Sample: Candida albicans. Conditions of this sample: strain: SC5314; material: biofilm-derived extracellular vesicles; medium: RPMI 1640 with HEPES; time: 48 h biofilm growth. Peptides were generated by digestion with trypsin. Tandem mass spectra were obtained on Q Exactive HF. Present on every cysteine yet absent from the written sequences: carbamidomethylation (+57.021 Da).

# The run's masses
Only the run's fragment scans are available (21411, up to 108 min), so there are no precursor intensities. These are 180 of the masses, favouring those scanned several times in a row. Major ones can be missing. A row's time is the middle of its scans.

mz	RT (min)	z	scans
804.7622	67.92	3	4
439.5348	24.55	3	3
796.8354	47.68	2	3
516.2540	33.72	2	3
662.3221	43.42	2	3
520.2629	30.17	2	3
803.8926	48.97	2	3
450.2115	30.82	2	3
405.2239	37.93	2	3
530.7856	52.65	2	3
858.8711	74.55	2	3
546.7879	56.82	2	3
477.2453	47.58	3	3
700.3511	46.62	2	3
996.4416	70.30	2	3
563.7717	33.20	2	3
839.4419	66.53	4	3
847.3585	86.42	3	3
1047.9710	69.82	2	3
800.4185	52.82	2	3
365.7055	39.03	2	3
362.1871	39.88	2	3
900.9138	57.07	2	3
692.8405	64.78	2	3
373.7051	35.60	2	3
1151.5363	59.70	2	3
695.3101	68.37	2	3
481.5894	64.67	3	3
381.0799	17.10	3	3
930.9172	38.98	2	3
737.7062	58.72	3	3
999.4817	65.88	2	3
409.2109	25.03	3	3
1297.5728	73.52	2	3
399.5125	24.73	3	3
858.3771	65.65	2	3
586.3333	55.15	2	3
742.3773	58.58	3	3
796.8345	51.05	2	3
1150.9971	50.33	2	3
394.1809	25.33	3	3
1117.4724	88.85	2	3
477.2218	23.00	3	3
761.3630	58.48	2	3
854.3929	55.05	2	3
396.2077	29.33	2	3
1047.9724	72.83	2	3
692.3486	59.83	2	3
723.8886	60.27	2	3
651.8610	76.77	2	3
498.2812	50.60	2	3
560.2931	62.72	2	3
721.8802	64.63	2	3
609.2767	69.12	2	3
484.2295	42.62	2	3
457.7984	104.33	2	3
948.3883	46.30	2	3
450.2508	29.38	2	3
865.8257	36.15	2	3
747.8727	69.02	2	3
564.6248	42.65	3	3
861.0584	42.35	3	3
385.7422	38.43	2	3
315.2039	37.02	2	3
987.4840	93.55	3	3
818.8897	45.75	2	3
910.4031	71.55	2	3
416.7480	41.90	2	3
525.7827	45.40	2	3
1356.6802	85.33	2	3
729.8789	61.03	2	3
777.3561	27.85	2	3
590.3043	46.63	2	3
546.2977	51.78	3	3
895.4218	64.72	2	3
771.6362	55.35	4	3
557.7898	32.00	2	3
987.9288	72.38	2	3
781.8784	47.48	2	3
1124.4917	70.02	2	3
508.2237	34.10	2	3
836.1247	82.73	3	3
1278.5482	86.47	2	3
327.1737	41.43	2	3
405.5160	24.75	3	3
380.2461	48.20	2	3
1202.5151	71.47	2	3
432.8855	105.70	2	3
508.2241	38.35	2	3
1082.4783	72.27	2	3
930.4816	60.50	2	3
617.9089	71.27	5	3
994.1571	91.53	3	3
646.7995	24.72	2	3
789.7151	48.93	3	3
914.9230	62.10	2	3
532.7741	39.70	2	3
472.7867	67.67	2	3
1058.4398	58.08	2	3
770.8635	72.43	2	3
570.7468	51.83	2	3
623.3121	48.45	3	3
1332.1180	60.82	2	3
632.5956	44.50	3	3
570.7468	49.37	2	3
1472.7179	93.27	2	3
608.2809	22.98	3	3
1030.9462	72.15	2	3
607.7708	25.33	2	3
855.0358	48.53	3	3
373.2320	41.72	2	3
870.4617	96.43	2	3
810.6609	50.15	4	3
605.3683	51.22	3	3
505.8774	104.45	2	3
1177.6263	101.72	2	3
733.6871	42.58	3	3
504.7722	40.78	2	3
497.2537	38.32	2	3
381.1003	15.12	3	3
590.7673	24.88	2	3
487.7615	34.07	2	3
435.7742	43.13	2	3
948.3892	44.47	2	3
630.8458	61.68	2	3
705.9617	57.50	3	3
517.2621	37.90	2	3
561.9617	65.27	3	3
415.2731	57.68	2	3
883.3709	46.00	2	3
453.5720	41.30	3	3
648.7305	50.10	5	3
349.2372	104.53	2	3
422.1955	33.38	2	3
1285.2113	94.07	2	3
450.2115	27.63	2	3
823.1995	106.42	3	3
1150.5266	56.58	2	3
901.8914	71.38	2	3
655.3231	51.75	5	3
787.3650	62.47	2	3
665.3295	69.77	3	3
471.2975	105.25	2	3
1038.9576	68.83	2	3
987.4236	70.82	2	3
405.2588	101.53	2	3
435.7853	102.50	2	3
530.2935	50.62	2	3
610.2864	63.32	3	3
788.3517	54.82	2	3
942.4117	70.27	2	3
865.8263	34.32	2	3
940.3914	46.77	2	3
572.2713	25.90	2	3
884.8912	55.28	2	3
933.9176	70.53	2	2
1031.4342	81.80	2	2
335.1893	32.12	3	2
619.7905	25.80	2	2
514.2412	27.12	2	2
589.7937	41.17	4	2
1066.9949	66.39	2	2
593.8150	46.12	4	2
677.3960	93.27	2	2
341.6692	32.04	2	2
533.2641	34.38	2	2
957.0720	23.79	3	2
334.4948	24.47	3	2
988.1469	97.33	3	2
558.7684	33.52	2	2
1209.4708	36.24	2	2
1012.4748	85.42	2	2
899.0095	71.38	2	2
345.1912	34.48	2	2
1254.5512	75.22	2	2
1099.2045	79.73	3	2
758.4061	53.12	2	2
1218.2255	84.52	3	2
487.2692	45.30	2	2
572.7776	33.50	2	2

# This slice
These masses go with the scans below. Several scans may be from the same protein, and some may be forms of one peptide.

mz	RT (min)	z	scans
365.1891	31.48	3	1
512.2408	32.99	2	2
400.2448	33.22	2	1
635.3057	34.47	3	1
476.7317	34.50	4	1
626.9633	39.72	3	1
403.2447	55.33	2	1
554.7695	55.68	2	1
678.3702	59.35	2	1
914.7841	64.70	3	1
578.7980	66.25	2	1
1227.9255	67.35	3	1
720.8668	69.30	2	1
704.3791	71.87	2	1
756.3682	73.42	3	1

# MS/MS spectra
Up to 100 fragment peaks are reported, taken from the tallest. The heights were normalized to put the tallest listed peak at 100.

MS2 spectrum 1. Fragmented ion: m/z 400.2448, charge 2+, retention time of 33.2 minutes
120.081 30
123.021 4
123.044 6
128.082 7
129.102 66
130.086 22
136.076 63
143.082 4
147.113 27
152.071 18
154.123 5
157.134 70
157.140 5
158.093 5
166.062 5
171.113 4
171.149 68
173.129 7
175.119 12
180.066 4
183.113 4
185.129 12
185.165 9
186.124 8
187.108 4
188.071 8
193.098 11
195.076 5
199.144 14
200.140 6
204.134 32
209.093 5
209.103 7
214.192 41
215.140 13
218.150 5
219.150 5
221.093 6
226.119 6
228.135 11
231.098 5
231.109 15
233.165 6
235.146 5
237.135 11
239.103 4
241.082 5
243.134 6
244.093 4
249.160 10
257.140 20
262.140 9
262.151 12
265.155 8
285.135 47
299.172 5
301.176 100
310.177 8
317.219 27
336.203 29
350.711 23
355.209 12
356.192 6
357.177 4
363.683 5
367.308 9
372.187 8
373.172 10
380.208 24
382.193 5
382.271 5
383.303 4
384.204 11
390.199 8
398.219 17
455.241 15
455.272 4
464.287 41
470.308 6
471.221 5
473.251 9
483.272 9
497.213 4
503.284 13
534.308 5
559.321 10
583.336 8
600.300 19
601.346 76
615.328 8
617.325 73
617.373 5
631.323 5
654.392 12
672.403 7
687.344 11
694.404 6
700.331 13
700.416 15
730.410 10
Fragment assignments: y1 (147.113), y2 (204.134), y3 (317.219), y4 (464.287), y5 (601.346), y5++ (301.176), y6 (700.416), y6++ (350.711), b2 (199.144), b3 (336.203), b4 (483.272), y1-H2O (129.102), y1-NH3 (130.086), y2-H2O (186.124), y2-NH3 (187.108), a2 (171.149), int. VHF (384.204), int. HFI (398.219), int. HFIG (455.241), immonium F (120.081)
ID: VVHFIGK (99%)
Protein: Glycogenin glucosyltransferase (CAALFM_C101360CA, A0A1D8PCG4)

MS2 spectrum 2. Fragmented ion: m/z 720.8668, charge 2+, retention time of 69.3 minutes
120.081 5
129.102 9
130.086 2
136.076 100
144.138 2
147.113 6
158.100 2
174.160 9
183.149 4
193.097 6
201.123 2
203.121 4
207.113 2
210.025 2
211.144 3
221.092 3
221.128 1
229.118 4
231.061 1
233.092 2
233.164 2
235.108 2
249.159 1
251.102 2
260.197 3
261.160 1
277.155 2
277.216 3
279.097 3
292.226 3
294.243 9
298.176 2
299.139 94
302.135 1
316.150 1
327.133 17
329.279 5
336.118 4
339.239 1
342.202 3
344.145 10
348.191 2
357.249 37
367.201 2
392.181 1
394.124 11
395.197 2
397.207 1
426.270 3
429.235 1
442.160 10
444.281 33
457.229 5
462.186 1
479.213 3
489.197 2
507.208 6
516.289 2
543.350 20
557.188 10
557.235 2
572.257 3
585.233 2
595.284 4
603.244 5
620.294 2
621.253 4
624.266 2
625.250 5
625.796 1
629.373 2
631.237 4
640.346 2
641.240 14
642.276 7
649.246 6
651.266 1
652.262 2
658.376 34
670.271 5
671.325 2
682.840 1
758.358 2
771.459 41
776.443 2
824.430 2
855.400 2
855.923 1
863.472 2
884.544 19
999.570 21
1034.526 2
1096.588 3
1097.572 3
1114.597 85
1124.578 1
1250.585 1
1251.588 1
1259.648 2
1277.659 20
Fragment assignments: y1 (147.113), y2 (260.197), y3 (357.249), y4 (444.281), y5 (543.350), y6 (658.376), y7 (771.459), y8 (884.544), y9 (999.570), y10 (1114.597), y11 (1277.659), b2 (327.133), b3 (442.160), b4 (557.188), b5 (670.271), y1-H2O (129.102), y1-NH3 (130.086), y3-H2O (339.239), y4-H2O (426.270), y10-H2O (1096.588), y10-NH3 (1097.572), y11-H2O (1259.648), b5-H2O (652.262), a2 (299.139), a5 (642.276), int. PL-CO (183.149), int. DL-CO (201.123), int. PL (211.144), int. DL (229.118), int. DD (231.061), int. YD-CO (251.102), int. YD (279.097), int. SPL (298.176), int. DVS (302.135), int. DLI (342.202), int. DDL (344.145), int. YDD (394.124), int. DDLI (457.229), int. YDDL (507.208), immonium Y (136.076)
ID: YYDDLIDVSPLK (99%)
Protein: Glycogenin glucosyltransferase (CAALFM_C101360CA, A0A1D8PCG4)

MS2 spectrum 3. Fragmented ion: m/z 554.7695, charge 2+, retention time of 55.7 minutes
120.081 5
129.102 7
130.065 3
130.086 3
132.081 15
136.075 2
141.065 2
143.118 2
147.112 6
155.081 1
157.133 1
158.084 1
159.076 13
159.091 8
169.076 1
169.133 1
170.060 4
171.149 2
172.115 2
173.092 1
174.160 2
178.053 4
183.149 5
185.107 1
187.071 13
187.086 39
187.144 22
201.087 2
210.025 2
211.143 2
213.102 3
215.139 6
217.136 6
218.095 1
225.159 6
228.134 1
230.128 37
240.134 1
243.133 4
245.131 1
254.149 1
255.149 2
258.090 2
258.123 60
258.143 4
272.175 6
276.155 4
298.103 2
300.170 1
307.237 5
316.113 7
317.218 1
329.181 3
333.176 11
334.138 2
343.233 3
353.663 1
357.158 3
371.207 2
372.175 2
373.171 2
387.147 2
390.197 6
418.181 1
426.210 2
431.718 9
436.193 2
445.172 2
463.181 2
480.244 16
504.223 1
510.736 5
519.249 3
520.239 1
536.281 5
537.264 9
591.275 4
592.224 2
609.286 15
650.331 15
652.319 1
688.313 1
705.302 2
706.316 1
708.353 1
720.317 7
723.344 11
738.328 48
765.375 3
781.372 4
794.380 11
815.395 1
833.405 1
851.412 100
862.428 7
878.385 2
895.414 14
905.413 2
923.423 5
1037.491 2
Fragment assignments: y1 (147.112), y2 (276.155), y3 (333.176), y4 (480.244), y5 (609.286), y6 (738.328), y7 (851.412), y7++ (426.210), y8 (1037.491), y8++ (519.249), b2 (258.123), b3 (371.207), y1-H2O (129.102), y1-NH3 (130.086), y2-H2O (258.143), y5-H2O (591.275), y6-H2O (720.317), y7-H2O (833.405), y8-NH3++ (510.736), a2 (230.128), int. GE-CO (159.076), int. GE (187.071), int. IE-CO (215.139), int. IE (243.133), int. WI-CO (272.175), int. WI (300.170), int. EFG (334.138), int. IEE (372.175), int. EEFG (463.181), immonium F (120.081), immonium W (159.091)
ID: AWIEEFGEK (99%)
Protein: Glycogenin glucosyltransferase (CAALFM_C101360CA, A0A1D8PCG4)

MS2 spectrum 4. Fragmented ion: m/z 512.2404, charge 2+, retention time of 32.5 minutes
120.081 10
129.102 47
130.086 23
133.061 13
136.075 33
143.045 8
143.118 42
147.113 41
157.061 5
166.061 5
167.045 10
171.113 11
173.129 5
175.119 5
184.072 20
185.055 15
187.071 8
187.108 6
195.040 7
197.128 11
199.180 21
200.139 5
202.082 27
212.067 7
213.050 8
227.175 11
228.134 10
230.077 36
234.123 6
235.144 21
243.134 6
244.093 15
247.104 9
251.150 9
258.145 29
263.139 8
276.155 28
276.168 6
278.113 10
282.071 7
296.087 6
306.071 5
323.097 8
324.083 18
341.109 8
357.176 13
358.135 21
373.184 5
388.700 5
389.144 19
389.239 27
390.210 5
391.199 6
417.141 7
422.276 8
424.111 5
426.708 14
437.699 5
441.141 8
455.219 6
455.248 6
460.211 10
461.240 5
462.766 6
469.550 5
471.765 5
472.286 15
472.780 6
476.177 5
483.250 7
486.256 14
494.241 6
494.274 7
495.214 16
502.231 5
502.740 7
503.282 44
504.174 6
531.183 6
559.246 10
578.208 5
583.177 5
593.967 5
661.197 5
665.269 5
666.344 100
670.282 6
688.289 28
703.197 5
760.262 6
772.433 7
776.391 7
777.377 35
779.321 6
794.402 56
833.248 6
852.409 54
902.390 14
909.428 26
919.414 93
Fragment assignments: y1 (147.113), y2 (276.155), y3 (389.239), y4 (503.282), y5 (666.344), y6 (794.402), y7 (909.428), y7++ (455.219), b2 (230.077), b3 (358.135), y1-H2O (129.102), y1-NH3 (130.086), y2-H2O (258.145), y4-NH3 (486.256), y6-H2O (776.391), y6-NH3 (777.377), y6-H2O++ (388.700), b2-H2O (212.067), b2-NH3 (213.050), b3-NH3 (341.109), b4-NH3 (504.174), a2 (202.082), int. NL-CO (200.139), int. NL (228.134), int. LE (243.134), int. DQ (244.093), int. YN (278.113), int. NLE (357.176), int. YNL (391.199), immonium Y (136.075)
ID: NDQYNLEK (99%)
Protein: Glycogenin glucosyltransferase (CAALFM_C101360CA, A0A1D8PCG4)

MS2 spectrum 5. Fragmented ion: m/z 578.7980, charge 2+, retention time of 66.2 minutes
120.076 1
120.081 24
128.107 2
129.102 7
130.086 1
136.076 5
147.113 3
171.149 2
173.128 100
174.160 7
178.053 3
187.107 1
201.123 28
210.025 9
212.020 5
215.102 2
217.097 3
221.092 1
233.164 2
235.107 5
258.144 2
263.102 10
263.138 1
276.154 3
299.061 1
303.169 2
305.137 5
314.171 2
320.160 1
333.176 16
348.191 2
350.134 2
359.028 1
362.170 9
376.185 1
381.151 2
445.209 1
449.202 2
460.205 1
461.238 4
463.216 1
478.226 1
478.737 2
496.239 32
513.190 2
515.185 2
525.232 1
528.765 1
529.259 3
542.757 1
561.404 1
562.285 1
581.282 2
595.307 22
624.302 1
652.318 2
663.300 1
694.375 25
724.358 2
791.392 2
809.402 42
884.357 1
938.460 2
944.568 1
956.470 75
Fragment assignments: y1 (147.113), y2 (276.154), y3 (333.176), y4 (496.239), y5 (595.307), y6 (694.375), y7 (809.402), y8 (956.470), y8++ (478.737), b2 (201.123), b3 (348.191), b4 (463.216), b5 (562.285), y1-H2O (129.102), y1-NH3 (130.086), y2-H2O (258.144), y4-H2O (478.226), y7-H2O (791.392), y8-H2O (938.460), b4-H2O (445.209), a2 (173.128), int. DV-CO (187.107), int. DV (215.102), int. YG (221.092), int. FD-CO (235.107), int. FD (263.102), int. VY (263.138), int. DVV (314.171), int. VYG (320.160), int. YGE (350.134), int. FDV (362.170), int. LFD (376.185), int. VYGE (449.202), int. FDVV (461.238), immonium F (120.081), immonium Y (136.076)
ID: SLFDVVYGEK (99%)
Protein: Glycogenin glucosyltransferase (CAALFM_C101360CA, A0A1D8PCG4)

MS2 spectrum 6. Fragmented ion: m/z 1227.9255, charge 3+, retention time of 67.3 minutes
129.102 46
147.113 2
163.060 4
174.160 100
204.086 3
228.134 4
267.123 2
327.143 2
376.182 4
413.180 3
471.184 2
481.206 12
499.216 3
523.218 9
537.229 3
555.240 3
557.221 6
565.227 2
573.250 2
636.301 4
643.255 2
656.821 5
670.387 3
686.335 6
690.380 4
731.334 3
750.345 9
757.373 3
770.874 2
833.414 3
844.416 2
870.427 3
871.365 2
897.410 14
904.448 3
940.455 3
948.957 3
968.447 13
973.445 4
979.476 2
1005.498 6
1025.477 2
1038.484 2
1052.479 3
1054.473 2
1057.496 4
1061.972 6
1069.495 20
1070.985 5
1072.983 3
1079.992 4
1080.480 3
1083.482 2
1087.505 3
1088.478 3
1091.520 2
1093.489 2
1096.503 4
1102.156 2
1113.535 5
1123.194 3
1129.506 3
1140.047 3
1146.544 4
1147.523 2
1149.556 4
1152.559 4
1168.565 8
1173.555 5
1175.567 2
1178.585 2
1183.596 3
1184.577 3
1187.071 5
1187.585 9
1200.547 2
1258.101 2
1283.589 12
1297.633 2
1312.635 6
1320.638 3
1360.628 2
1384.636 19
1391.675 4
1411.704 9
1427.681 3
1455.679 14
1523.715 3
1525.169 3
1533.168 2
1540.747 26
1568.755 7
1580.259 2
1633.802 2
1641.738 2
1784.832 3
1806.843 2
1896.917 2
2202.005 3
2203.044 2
Fragment assignments: y1 (147.113), y3 (376.182), y4 (523.218), y5 (636.301), y6 (750.345), y7 (897.410), y8 (968.447), y9 (1069.495), y10 (1168.565), y11 (1283.589), y12 (1384.636), y13 (1455.679), y14 (1568.755), y16 (1784.832), b2 (228.134), b6 (670.387), b11 (1183.596), b12 (1312.635), b12++ (656.821), b13 (1411.704), b14 (1540.747), b14++ (770.874), b18 (1896.917), b18++ (948.957), b21++ (1113.535), y1-H2O (129.102), y7-CH4SO (833.414), y8-CH4SO (904.448), y9-CH4SO (1005.498), y9-NH3 (1052.479), y12-CH4SO (1320.638), y13-CH4SO (1391.675), y15-CH4SO (1633.802), b14-NH3 (1523.715), b18-NH3++ (940.455), b22-H2O++ (1140.047), b25-H2O++ (1297.633), int. PTSASE (573.250), int. PDTEAE (643.255)
ID: INISNKPDTEAEVEPTSASELATDVTAFNLM(ox)NDK isolated at M+1 (99%)
Protein: Glycogenin glucosyltransferase (CAALFM_C101360CA, A0A1D8PCG4)

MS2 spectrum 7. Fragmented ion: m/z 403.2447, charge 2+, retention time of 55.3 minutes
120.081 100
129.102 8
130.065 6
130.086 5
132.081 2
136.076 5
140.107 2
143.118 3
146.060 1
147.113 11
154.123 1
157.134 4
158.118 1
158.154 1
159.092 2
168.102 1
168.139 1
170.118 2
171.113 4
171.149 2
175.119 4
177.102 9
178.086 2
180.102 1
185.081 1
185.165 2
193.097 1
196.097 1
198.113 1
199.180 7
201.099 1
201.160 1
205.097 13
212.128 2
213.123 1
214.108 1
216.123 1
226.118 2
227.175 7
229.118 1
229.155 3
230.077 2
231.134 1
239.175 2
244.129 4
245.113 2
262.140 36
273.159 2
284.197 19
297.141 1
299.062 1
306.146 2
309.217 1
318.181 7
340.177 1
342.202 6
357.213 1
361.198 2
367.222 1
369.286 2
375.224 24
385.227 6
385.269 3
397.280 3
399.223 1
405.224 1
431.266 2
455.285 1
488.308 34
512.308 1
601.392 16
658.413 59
Fragment assignments: y1 (147.113), y2 (262.140), y3 (375.224), y4 (488.308), y5 (601.392), y6 (658.413), b2 (205.097), b3 (318.181), b4 (431.266), y1-H2O (129.102), y1-NH3 (130.086), y2-H2O (244.129), y2-NH3 (245.113), y3-H2O (357.213), a2 (177.102), int. GI-CO (143.118), int. GI (171.113), int. IL-CO (199.180), int. IL (227.175), int. ID (229.118), int. GIL (284.197), int. LID (342.202), int. GILI (397.280), int. ILID (455.285), immonium F (120.081)
ID: FGILIDK (99%)
Protein: Glycogenin glucosyltransferase (CAALFM_C101360CA, A0A1D8PCG4)

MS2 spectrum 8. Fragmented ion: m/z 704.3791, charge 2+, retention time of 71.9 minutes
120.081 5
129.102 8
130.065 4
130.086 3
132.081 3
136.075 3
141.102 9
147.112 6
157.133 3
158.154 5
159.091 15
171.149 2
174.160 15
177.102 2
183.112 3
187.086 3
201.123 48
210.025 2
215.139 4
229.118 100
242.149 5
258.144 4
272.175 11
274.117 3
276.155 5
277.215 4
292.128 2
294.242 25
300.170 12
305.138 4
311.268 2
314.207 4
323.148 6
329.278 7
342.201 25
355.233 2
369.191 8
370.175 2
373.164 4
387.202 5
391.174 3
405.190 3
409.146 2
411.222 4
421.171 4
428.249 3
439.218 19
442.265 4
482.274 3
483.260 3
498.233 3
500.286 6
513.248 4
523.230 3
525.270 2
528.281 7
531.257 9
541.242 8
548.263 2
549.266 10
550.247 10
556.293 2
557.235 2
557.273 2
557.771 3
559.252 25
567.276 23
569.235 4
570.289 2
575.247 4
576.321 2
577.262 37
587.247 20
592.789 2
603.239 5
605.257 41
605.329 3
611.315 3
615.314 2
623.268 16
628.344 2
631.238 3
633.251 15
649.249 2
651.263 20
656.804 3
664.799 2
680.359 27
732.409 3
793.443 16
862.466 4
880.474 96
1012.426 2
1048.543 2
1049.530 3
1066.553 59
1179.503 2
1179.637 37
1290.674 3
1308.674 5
Fragment assignments: y1 (147.112), y2 (276.155), y3 (439.218), y4 (567.276), y5 (680.359), y6 (793.443), y7 (880.474), y8 (1066.553), y9 (1179.637), y10 (1308.674), b2 (229.118), b3 (342.201), b4 (528.281), b5 (615.314), y1-H2O (129.102), y1-NH3 (130.086), y2-H2O (258.144), y4-H2O (549.266), y4-NH3 (550.247), y7-H2O (862.466), y8-H2O (1048.543), y8-NH3 (1049.530), y8-NH3++ (525.270), y10-H2O (1290.674), a2 (201.123), a3 (314.207), a4 (500.286), int. IQ (242.149), int. LW-CO (272.175), int. WS (274.117), int. QY (292.128), int. LW (300.170), int. LIQ (355.233), int. LWS-H2O (369.191), int. LWS (387.202), int. QYE (421.171), int. SLIQ (442.265), immonium Y (136.075), immonium W (159.091)
ID: VELWSLIQYEK (99%)
Protein: Glycogenin glucosyltransferase (CAALFM_C101360CA, A0A1D8PCG4)

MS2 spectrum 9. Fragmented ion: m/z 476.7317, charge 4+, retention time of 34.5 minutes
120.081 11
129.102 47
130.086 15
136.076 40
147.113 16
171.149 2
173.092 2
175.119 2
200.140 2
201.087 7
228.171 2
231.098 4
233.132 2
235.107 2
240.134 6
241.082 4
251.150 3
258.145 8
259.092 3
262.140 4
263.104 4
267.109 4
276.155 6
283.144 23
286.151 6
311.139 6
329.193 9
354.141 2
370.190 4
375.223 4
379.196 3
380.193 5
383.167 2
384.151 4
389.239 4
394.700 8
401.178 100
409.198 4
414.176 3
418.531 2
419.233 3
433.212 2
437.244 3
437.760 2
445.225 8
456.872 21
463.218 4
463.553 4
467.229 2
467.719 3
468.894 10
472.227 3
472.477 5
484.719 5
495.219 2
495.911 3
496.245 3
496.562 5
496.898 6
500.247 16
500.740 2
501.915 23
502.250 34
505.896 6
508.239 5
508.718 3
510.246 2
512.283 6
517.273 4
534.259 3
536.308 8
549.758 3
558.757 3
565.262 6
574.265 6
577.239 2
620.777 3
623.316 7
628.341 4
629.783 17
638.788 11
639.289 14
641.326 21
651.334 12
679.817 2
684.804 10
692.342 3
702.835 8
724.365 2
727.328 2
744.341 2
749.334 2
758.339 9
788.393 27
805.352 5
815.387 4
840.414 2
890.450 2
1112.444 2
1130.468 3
Fragment assignments: y1 (147.113), y2 (276.155), y3 (389.239), y4 (536.308), y5 (651.334), y6 (788.393), y6++ (394.700), y7++ (445.225), y9++ (574.265), y10++ (638.788), y11++ (702.835), y11+++ (468.894), y12+++ (501.915), b2 (286.151), b3 (401.178), b4 (500.247), b5 (628.341), b6++ (379.196), b8++ (508.239), b9++ (558.757), b10+++ (418.531), b11++ (684.804), b11+++ (456.872), b12++ (758.339), b12+++ (505.896), y1-H2O (129.102), y1-NH3 (130.086), y2-H2O (258.145), y8-H2O++ (500.740), y9-H2O++ (565.262), y10-H2O++ (629.783), b3-H2O (383.167), b3-NH3 (384.151), b6-H2O++ (370.190), b9-H2O++ (549.758), b12-H2O++ (749.334), parent-H2O++++ (472.227), parent-NH3++++ (472.477), int. VK (228.171), int. ET (231.098), int. DF-CO (235.107), int. EE-H2O (241.082), int. EE (259.092), int. DF (263.104), int. THD (354.141), immonium F (120.081), y12+++ iso1 (502.250), y10++ iso1 (639.289)
ID: REDVKEEETHDFLEK (99%)
Protein: Glycogenin glucosyltransferase (CAALFM_C101360CA, A0A1D8PCG4)
Probably mixed in: YFEHLDK (2+), giving y2 (262.140), b2 (311.139), y3 (375.223), y4 (512.283), b4 (577.239), y5 (641.326), b6 (805.352)

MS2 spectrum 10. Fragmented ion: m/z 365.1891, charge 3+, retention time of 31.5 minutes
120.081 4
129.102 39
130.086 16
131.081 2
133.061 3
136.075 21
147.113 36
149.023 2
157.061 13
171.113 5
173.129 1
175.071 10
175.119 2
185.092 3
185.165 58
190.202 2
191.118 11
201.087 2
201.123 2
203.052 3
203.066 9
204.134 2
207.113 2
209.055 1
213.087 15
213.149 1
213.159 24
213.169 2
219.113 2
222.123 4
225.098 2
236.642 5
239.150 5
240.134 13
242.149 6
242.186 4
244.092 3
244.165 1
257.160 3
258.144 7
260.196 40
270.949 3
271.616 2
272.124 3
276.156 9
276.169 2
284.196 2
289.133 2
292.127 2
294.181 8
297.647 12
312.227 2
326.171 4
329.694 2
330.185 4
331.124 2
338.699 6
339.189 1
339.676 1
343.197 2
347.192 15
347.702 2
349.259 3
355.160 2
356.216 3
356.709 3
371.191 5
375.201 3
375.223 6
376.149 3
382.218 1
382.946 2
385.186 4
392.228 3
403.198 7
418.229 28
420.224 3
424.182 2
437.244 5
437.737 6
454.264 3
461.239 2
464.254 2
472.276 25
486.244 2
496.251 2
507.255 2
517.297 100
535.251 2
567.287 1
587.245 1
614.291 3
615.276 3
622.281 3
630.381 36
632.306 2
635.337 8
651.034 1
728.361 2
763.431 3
Fragment assignments: y1 (147.113), y2 (260.196), y3 (375.223), y4 (472.276), y4++ (236.642), y5 (635.337), y6 (763.431), y6++ (382.218), b2 (203.066), b3 (331.124), b5 (622.281), y1-H2O (129.102), y1-NH3 (130.086), y2-H2O (242.186), y4-H2O (454.264), y7-H2O++ (437.244), y7-NH3++ (437.737), a2 (175.071), int. PDL (326.171), int. YPD (376.149), int. QKY (420.224), int. DQKY (535.251), immonium Y (136.075)
ID: SDQKYPDLK (99%)
Protein: Glycogenin glucosyltransferase (CAALFM_C101360CA, A0A1D8PCG4)

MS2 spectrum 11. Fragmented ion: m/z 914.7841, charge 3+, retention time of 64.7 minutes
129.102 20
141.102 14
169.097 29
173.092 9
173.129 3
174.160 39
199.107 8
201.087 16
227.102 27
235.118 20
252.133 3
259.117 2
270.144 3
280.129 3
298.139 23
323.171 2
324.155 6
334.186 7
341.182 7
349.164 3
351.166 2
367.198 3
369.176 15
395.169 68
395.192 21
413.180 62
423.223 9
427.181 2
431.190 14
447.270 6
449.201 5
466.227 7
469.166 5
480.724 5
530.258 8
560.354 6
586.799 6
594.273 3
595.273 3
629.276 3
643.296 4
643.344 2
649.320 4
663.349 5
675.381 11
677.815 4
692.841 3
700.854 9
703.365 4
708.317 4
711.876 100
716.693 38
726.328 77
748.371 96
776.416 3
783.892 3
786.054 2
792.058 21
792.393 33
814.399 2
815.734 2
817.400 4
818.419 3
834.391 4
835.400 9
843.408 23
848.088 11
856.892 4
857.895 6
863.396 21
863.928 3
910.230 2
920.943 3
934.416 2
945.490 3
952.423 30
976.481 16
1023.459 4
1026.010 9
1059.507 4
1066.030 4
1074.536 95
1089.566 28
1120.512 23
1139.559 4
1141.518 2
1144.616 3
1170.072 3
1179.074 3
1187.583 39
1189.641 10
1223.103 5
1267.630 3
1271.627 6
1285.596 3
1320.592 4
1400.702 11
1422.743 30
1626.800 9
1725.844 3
Fragment assignments: y6 (748.371), y7 (863.396), y8 (976.481), y9 (1089.566), y11++ (663.349), y12 (1422.743), y12++ (711.876), y15 (1725.844), y16++ (920.943), y18++ (1026.010), y19++ (1074.536), y21++ (1187.583), y22++ (1223.103), y22+++ (815.734), y23++ (1271.627), y23+++ (848.088), b2 (201.087), b3 (298.139), b4 (369.176), b5 (466.227), b6 (595.273), b13 (1320.592), y12-NH3++ (703.365), y19-NH3++ (1066.030), y21-NH3++ (1179.074), b3-H2O (280.129), b4-H2O (351.166), a2 (173.092), a3 (270.144), a4 (341.182), int. PA-CO (141.102), int. PA (169.097), int. EP-CO (199.107), int. EP (227.102), int. PH (235.118), int. PEP (324.155), int. PHV (334.186), int. EPAP (395.192), int. PPLD (423.223), int. PHVL (447.270), int. PHVLL (560.354), int. PLDTSD (629.276), int. PEPPLD (649.320), int. PHVLLD (675.381)
ID: AEPAPEPPLDTSDPHVLLDPANYQR (99%)
Protein: Glycogenin glucosyltransferase (CAALFM_C101360CA, A0A1D8PCG4)

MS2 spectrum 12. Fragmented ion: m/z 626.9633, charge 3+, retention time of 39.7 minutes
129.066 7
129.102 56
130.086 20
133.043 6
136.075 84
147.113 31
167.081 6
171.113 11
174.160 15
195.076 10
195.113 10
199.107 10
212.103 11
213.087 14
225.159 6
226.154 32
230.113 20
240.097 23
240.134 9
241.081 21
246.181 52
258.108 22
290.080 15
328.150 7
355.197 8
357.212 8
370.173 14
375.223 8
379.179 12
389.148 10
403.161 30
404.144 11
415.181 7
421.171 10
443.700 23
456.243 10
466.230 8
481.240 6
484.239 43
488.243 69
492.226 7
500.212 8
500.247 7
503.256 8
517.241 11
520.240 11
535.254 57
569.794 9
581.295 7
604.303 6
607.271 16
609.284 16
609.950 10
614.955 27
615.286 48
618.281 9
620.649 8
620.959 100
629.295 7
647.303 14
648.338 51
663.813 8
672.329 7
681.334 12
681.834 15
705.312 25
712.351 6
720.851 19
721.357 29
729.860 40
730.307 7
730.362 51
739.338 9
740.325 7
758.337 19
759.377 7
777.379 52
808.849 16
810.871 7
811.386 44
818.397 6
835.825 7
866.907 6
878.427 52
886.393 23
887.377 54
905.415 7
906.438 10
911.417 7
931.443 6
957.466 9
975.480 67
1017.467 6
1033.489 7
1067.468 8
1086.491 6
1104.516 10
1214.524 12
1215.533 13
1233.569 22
Fragment assignments: y1 (147.113), y2 (246.181), y3 (375.223), y4 (535.254), y5 (648.338), y6 (777.379), y7 (878.427), y8 (975.480), y8++ (488.243), y9 (1104.516), y10 (1233.569), y11++ (681.334), y12++ (729.860), y13++ (811.386), b2 (258.108), b3 (421.171), y1-H2O (129.102), y1-NH3 (130.086), y3-H2O (357.212), y4-H2O (517.241), y6-H2O (759.377), y8-H2O (957.466), y11-H2O++ (672.329), y12-H2O++ (720.851), b2-H2O (240.097), b2-NH3 (241.081), b3-H2O (403.161), b3-NH3 (404.144), b4-H2O (500.212), b5-NH3 (629.295), b6-NH3 (758.337), b6-H2O++ (379.179), b7-H2O (886.393), b7-NH3 (887.377), b7-H2O++ (443.700), b8-H2O++ (492.226), b10-NH3 (1214.524), b10-H2O++ (607.271), b11-H2O++ (663.813), b13-NH3++ (808.849), a2 (230.113), parent-H2O+++ (620.959), int. PT-CO (171.113), int. PT (199.107), int. PK (226.154), int. CE (290.080), int. EPT (328.150), int. PKE (355.197), int. CEV (389.148), int. PKEE (484.239), int. PKEEP (581.295), int. PTEICE (730.307), immonium C(cam) (133.043), immonium Y (136.075), y11++ iso1 (681.834), y12-H2O++ iso1 (721.357), y12++ iso1 (730.362), b10-NH3 iso1 (1215.533)
ID: QEYPKEEPTEICEVK (99%)
Protein: Glycogenin glucosyltransferase (CAALFM_C101360CA, A0A1D8PCG4)

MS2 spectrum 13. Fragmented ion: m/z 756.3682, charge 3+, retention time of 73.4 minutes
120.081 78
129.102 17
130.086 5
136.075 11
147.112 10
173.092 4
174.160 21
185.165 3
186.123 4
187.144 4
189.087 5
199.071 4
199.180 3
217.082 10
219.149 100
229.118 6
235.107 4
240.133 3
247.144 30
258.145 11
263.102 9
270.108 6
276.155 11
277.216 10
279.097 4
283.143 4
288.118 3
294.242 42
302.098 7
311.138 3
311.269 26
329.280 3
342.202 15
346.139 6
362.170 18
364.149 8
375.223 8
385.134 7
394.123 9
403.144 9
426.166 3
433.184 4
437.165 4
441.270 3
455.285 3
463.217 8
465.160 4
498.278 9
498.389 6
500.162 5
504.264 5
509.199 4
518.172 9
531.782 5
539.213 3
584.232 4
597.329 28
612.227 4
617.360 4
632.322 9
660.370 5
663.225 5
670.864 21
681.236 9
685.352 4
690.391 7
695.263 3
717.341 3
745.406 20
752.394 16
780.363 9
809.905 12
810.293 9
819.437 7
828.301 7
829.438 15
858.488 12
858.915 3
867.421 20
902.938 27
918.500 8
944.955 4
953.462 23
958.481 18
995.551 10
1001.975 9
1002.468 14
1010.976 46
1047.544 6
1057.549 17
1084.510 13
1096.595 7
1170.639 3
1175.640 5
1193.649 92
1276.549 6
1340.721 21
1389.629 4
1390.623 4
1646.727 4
Fragment assignments: y1 (147.112), y2 (276.155), y3 (375.223), y4 (504.264), y5 (632.322), y6 (745.406), y7 (858.488), y8 (995.551), y8++ (498.278), y9 (1096.595), y10 (1193.649), y10++ (597.329), y11 (1340.721), y11++ (670.864), y12++ (752.394), y13++ (809.905), y14++ (867.421), y15++ (902.938), y16++ (953.462), y17++ (1010.976), y18++ (1084.510), b2 (247.144), b3 (362.170), b4 (463.217), y1-H2O (129.102), y1-NH3 (130.086), y2-H2O (258.145), y10-H2O (1175.640), y14-NH3++ (858.915), y16-NH3++ (944.955), y17-H2O++ (1001.975), y17-NH3++ (1002.468), a2 (219.149), int. TA (173.092), int. DT-CO (189.087), int. DT-H2O (199.071), int. DT (217.082), int. EV (229.118), int. FD-CO (235.107), int. FD (263.102), int. DTA-H2O (270.108), int. DY (279.097), int. YF-CO (283.143), int. DTA (288.118), int. ADD (302.098), int. YF (311.138), int. FDT-H2O (346.139), int. FDT (364.149), int. DDY (394.123), int. DTAD (403.144), int. DYF (426.166), int. ADDY (465.160), int. PTHILQ (690.391), immonium F (120.081), immonium Y (136.075)
ID: VFDTADDYFPTHILQEVEK (99%)
Protein: Glycogenin glucosyltransferase (CAALFM_C101360CA, A0A1D8PCG4)

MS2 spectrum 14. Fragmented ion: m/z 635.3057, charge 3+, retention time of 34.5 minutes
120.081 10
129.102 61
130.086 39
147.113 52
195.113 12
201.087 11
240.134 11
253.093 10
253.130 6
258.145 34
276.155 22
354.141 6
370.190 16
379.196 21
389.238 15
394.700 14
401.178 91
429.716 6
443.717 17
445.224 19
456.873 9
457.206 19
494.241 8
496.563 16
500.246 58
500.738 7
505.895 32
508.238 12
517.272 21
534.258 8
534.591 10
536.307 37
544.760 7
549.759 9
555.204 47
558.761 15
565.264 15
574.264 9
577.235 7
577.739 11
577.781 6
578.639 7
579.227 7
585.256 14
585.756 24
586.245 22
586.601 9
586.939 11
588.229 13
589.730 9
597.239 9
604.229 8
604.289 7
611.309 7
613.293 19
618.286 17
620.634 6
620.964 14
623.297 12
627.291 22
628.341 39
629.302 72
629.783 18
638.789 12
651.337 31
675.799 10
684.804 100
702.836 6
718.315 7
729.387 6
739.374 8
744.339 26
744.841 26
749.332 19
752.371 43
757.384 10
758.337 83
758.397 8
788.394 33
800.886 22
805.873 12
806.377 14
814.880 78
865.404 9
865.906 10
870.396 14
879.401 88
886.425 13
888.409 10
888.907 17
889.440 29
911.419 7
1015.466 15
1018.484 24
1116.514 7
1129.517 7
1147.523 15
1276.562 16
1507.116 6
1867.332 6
The same neutral mass as scan 9, at another charge and at about the same time. The peaks in common include that scan's y4, y5, y6, y6++, y7++, y9++, y10++ and y11++.
Fragment assignments: y1 (147.113), y2 (276.155), y3 (389.238), y4 (536.307), y5 (651.337), y6 (788.394), y6++ (394.700), y7 (889.440), y7++ (445.224), y8 (1018.484), y9 (1147.523), y9++ (574.264), y10 (1276.562), y10++ (638.789), y11++ (702.836), y12++ (752.371), b3 (401.178), b4 (500.246), b5 (628.341), b6 (757.384), b6++ (379.196), b7 (886.425), b7++ (443.717), b8 (1015.466), b8++ (508.238), b9 (1116.514), b9++ (558.761), b10++ (627.291), b11++ (684.804), b12++ (758.337), b13++ (814.880), b14++ (879.401), y1-H2O (129.102), y1-NH3 (130.086), y2-H2O (258.145), y8-H2O++ (500.738), y9-H2O (1129.517), y9-H2O++ (565.264), y10-H2O++ (629.783), y14-H2O++ (865.404), b5-NH3 (611.309), b6-H2O (739.374), b6-H2O++ (370.190), b9-H2O++ (549.759), b10-H2O++ (618.286), b11-H2O++ (675.799), b12-H2O++ (749.332), b13-H2O++ (805.873), b14-H2O++ (870.396), a6 (729.387), parent-H2O+++ (629.302), int. HD (253.093), int. THD (354.141), immonium F (120.081), b13-H2O++ iso1 (806.377), y14-H2O++ iso1 (865.906)
ID: REDVKEEETHDFLEK (99%)
Protein: Glycogenin glucosyltransferase (CAALFM_C101360CA, A0A1D8PCG4)

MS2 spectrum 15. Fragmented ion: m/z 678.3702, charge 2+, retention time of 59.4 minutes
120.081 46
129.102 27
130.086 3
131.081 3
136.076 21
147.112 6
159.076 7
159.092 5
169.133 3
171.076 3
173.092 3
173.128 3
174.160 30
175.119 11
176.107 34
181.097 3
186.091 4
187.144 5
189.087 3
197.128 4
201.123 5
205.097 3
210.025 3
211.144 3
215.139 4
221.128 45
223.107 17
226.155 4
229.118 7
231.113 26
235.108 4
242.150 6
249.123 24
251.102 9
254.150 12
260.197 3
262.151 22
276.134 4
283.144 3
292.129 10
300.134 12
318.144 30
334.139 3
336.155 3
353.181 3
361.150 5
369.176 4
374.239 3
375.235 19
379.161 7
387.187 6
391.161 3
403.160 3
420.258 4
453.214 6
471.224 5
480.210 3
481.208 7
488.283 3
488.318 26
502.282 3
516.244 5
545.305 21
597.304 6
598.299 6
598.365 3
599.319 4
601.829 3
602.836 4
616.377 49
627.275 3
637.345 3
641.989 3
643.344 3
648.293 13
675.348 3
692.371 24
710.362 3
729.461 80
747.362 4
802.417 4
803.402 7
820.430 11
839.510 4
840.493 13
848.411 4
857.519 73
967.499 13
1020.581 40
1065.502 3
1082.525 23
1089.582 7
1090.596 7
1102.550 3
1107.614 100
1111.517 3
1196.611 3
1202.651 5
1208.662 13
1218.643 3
Fragment assignments: y1 (175.119), y2 (262.151), y3 (375.235), y4 (488.318), y5 (616.377), y6 (729.461), y7 (857.519), y8 (1020.581), y9 (1107.614), y10 (1208.662), b2 (249.123), b3 (336.155), b5 (627.275), y5-H2O (598.365), y7-H2O (839.510), y7-NH3 (840.493), y7-H2O++ (420.258), y8-NH3++ (502.282), y9-NH3 (1090.596), y9-H2O++ (545.305), b2-H2O (231.113), b3-H2O (318.144), b4-H2O (481.208), a2 (221.128), int. TS-H2O (171.076), int. LS-CO (173.128), int. TS (189.087), int. LS (201.123), int. SY-CO (223.107), int. QL (242.150), int. SY (251.102), int. YQ (292.129), int. SYQ-H2O (361.150), int. SYQ (379.161), int. TSYQ (480.210), immonium F (120.081), immonium Y (136.076)
ID: FTSYQLQLLSR (99%)
Protein: Glycogenin glucosyltransferase (CAALFM_C101360CA, A0A1D8PCG4)
Probably mixed in: GPVAVTLHNEAITYTADITVGSDNQK (4+), giving y1 (147.112), b3 (254.150), y6 (648.293), y7 (747.362), y8 (848.411), b12 (1202.651)

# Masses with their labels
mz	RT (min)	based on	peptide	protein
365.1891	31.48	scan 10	SDQKYPDLK	Glycogenin glucosyltransferase (A0A1D8PCG4)
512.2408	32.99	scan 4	NDQYNLEK	Glycogenin glucosyltransferase (A0A1D8PCG4)
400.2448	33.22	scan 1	VVHFIGK	Glycogenin glucosyltransferase (A0A1D8PCG4)
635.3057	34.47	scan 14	REDVKEEETHDFLEK	Glycogenin glucosyltransferase (A0A1D8PCG4)
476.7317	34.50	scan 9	REDVKEEETHDFLEK	Glycogenin glucosyltransferase (A0A1D8PCG4)
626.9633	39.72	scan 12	QEYPKEEPTEICEVK	Glycogenin glucosyltransferase (A0A1D8PCG4)
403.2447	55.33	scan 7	FGILIDK	Glycogenin glucosyltransferase (A0A1D8PCG4)
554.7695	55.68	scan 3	AWIEEFGEK	Glycogenin glucosyltransferase (A0A1D8PCG4)
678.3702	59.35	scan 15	FTSYQLQLLSR	Glycogenin glucosyltransferase (A0A1D8PCG4)
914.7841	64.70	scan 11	AEPAPEPPLDTSDPHVLLDPANYQR	Glycogenin glucosyltransferase (A0A1D8PCG4)
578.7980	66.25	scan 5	SLFDVVYGEK	Glycogenin glucosyltransferase (A0A1D8PCG4)
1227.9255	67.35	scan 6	INISNKPDTEAEVEPTSASELATDVTAFNLM(ox)NDK isolated at M+1	Glycogenin glucosyltransferase (A0A1D8PCG4)
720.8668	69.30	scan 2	YYDDLIDVSPLK	Glycogenin glucosyltransferase (A0A1D8PCG4)
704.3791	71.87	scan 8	VELWSLIQYEK	Glycogenin glucosyltransferase (A0A1D8PCG4)
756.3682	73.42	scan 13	VFDTADDYFPTHILQEVEK	Glycogenin glucosyltransferase (A0A1D8PCG4)

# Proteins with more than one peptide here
- Scans 1, 2, 3, 4, 5, 6, 7, 8, 9, 10, 11, 12, 13, 14 and 15: 14 peptides of Glycogenin glucosyltransferase (CAALFM_C101360CA, A0A1D8PCG4). These scans cover residues 32-47, 50-72, 95-105, 311-317, 337-355, 372-411, 434-448, 491-498 and 546-598 of its 660 residues.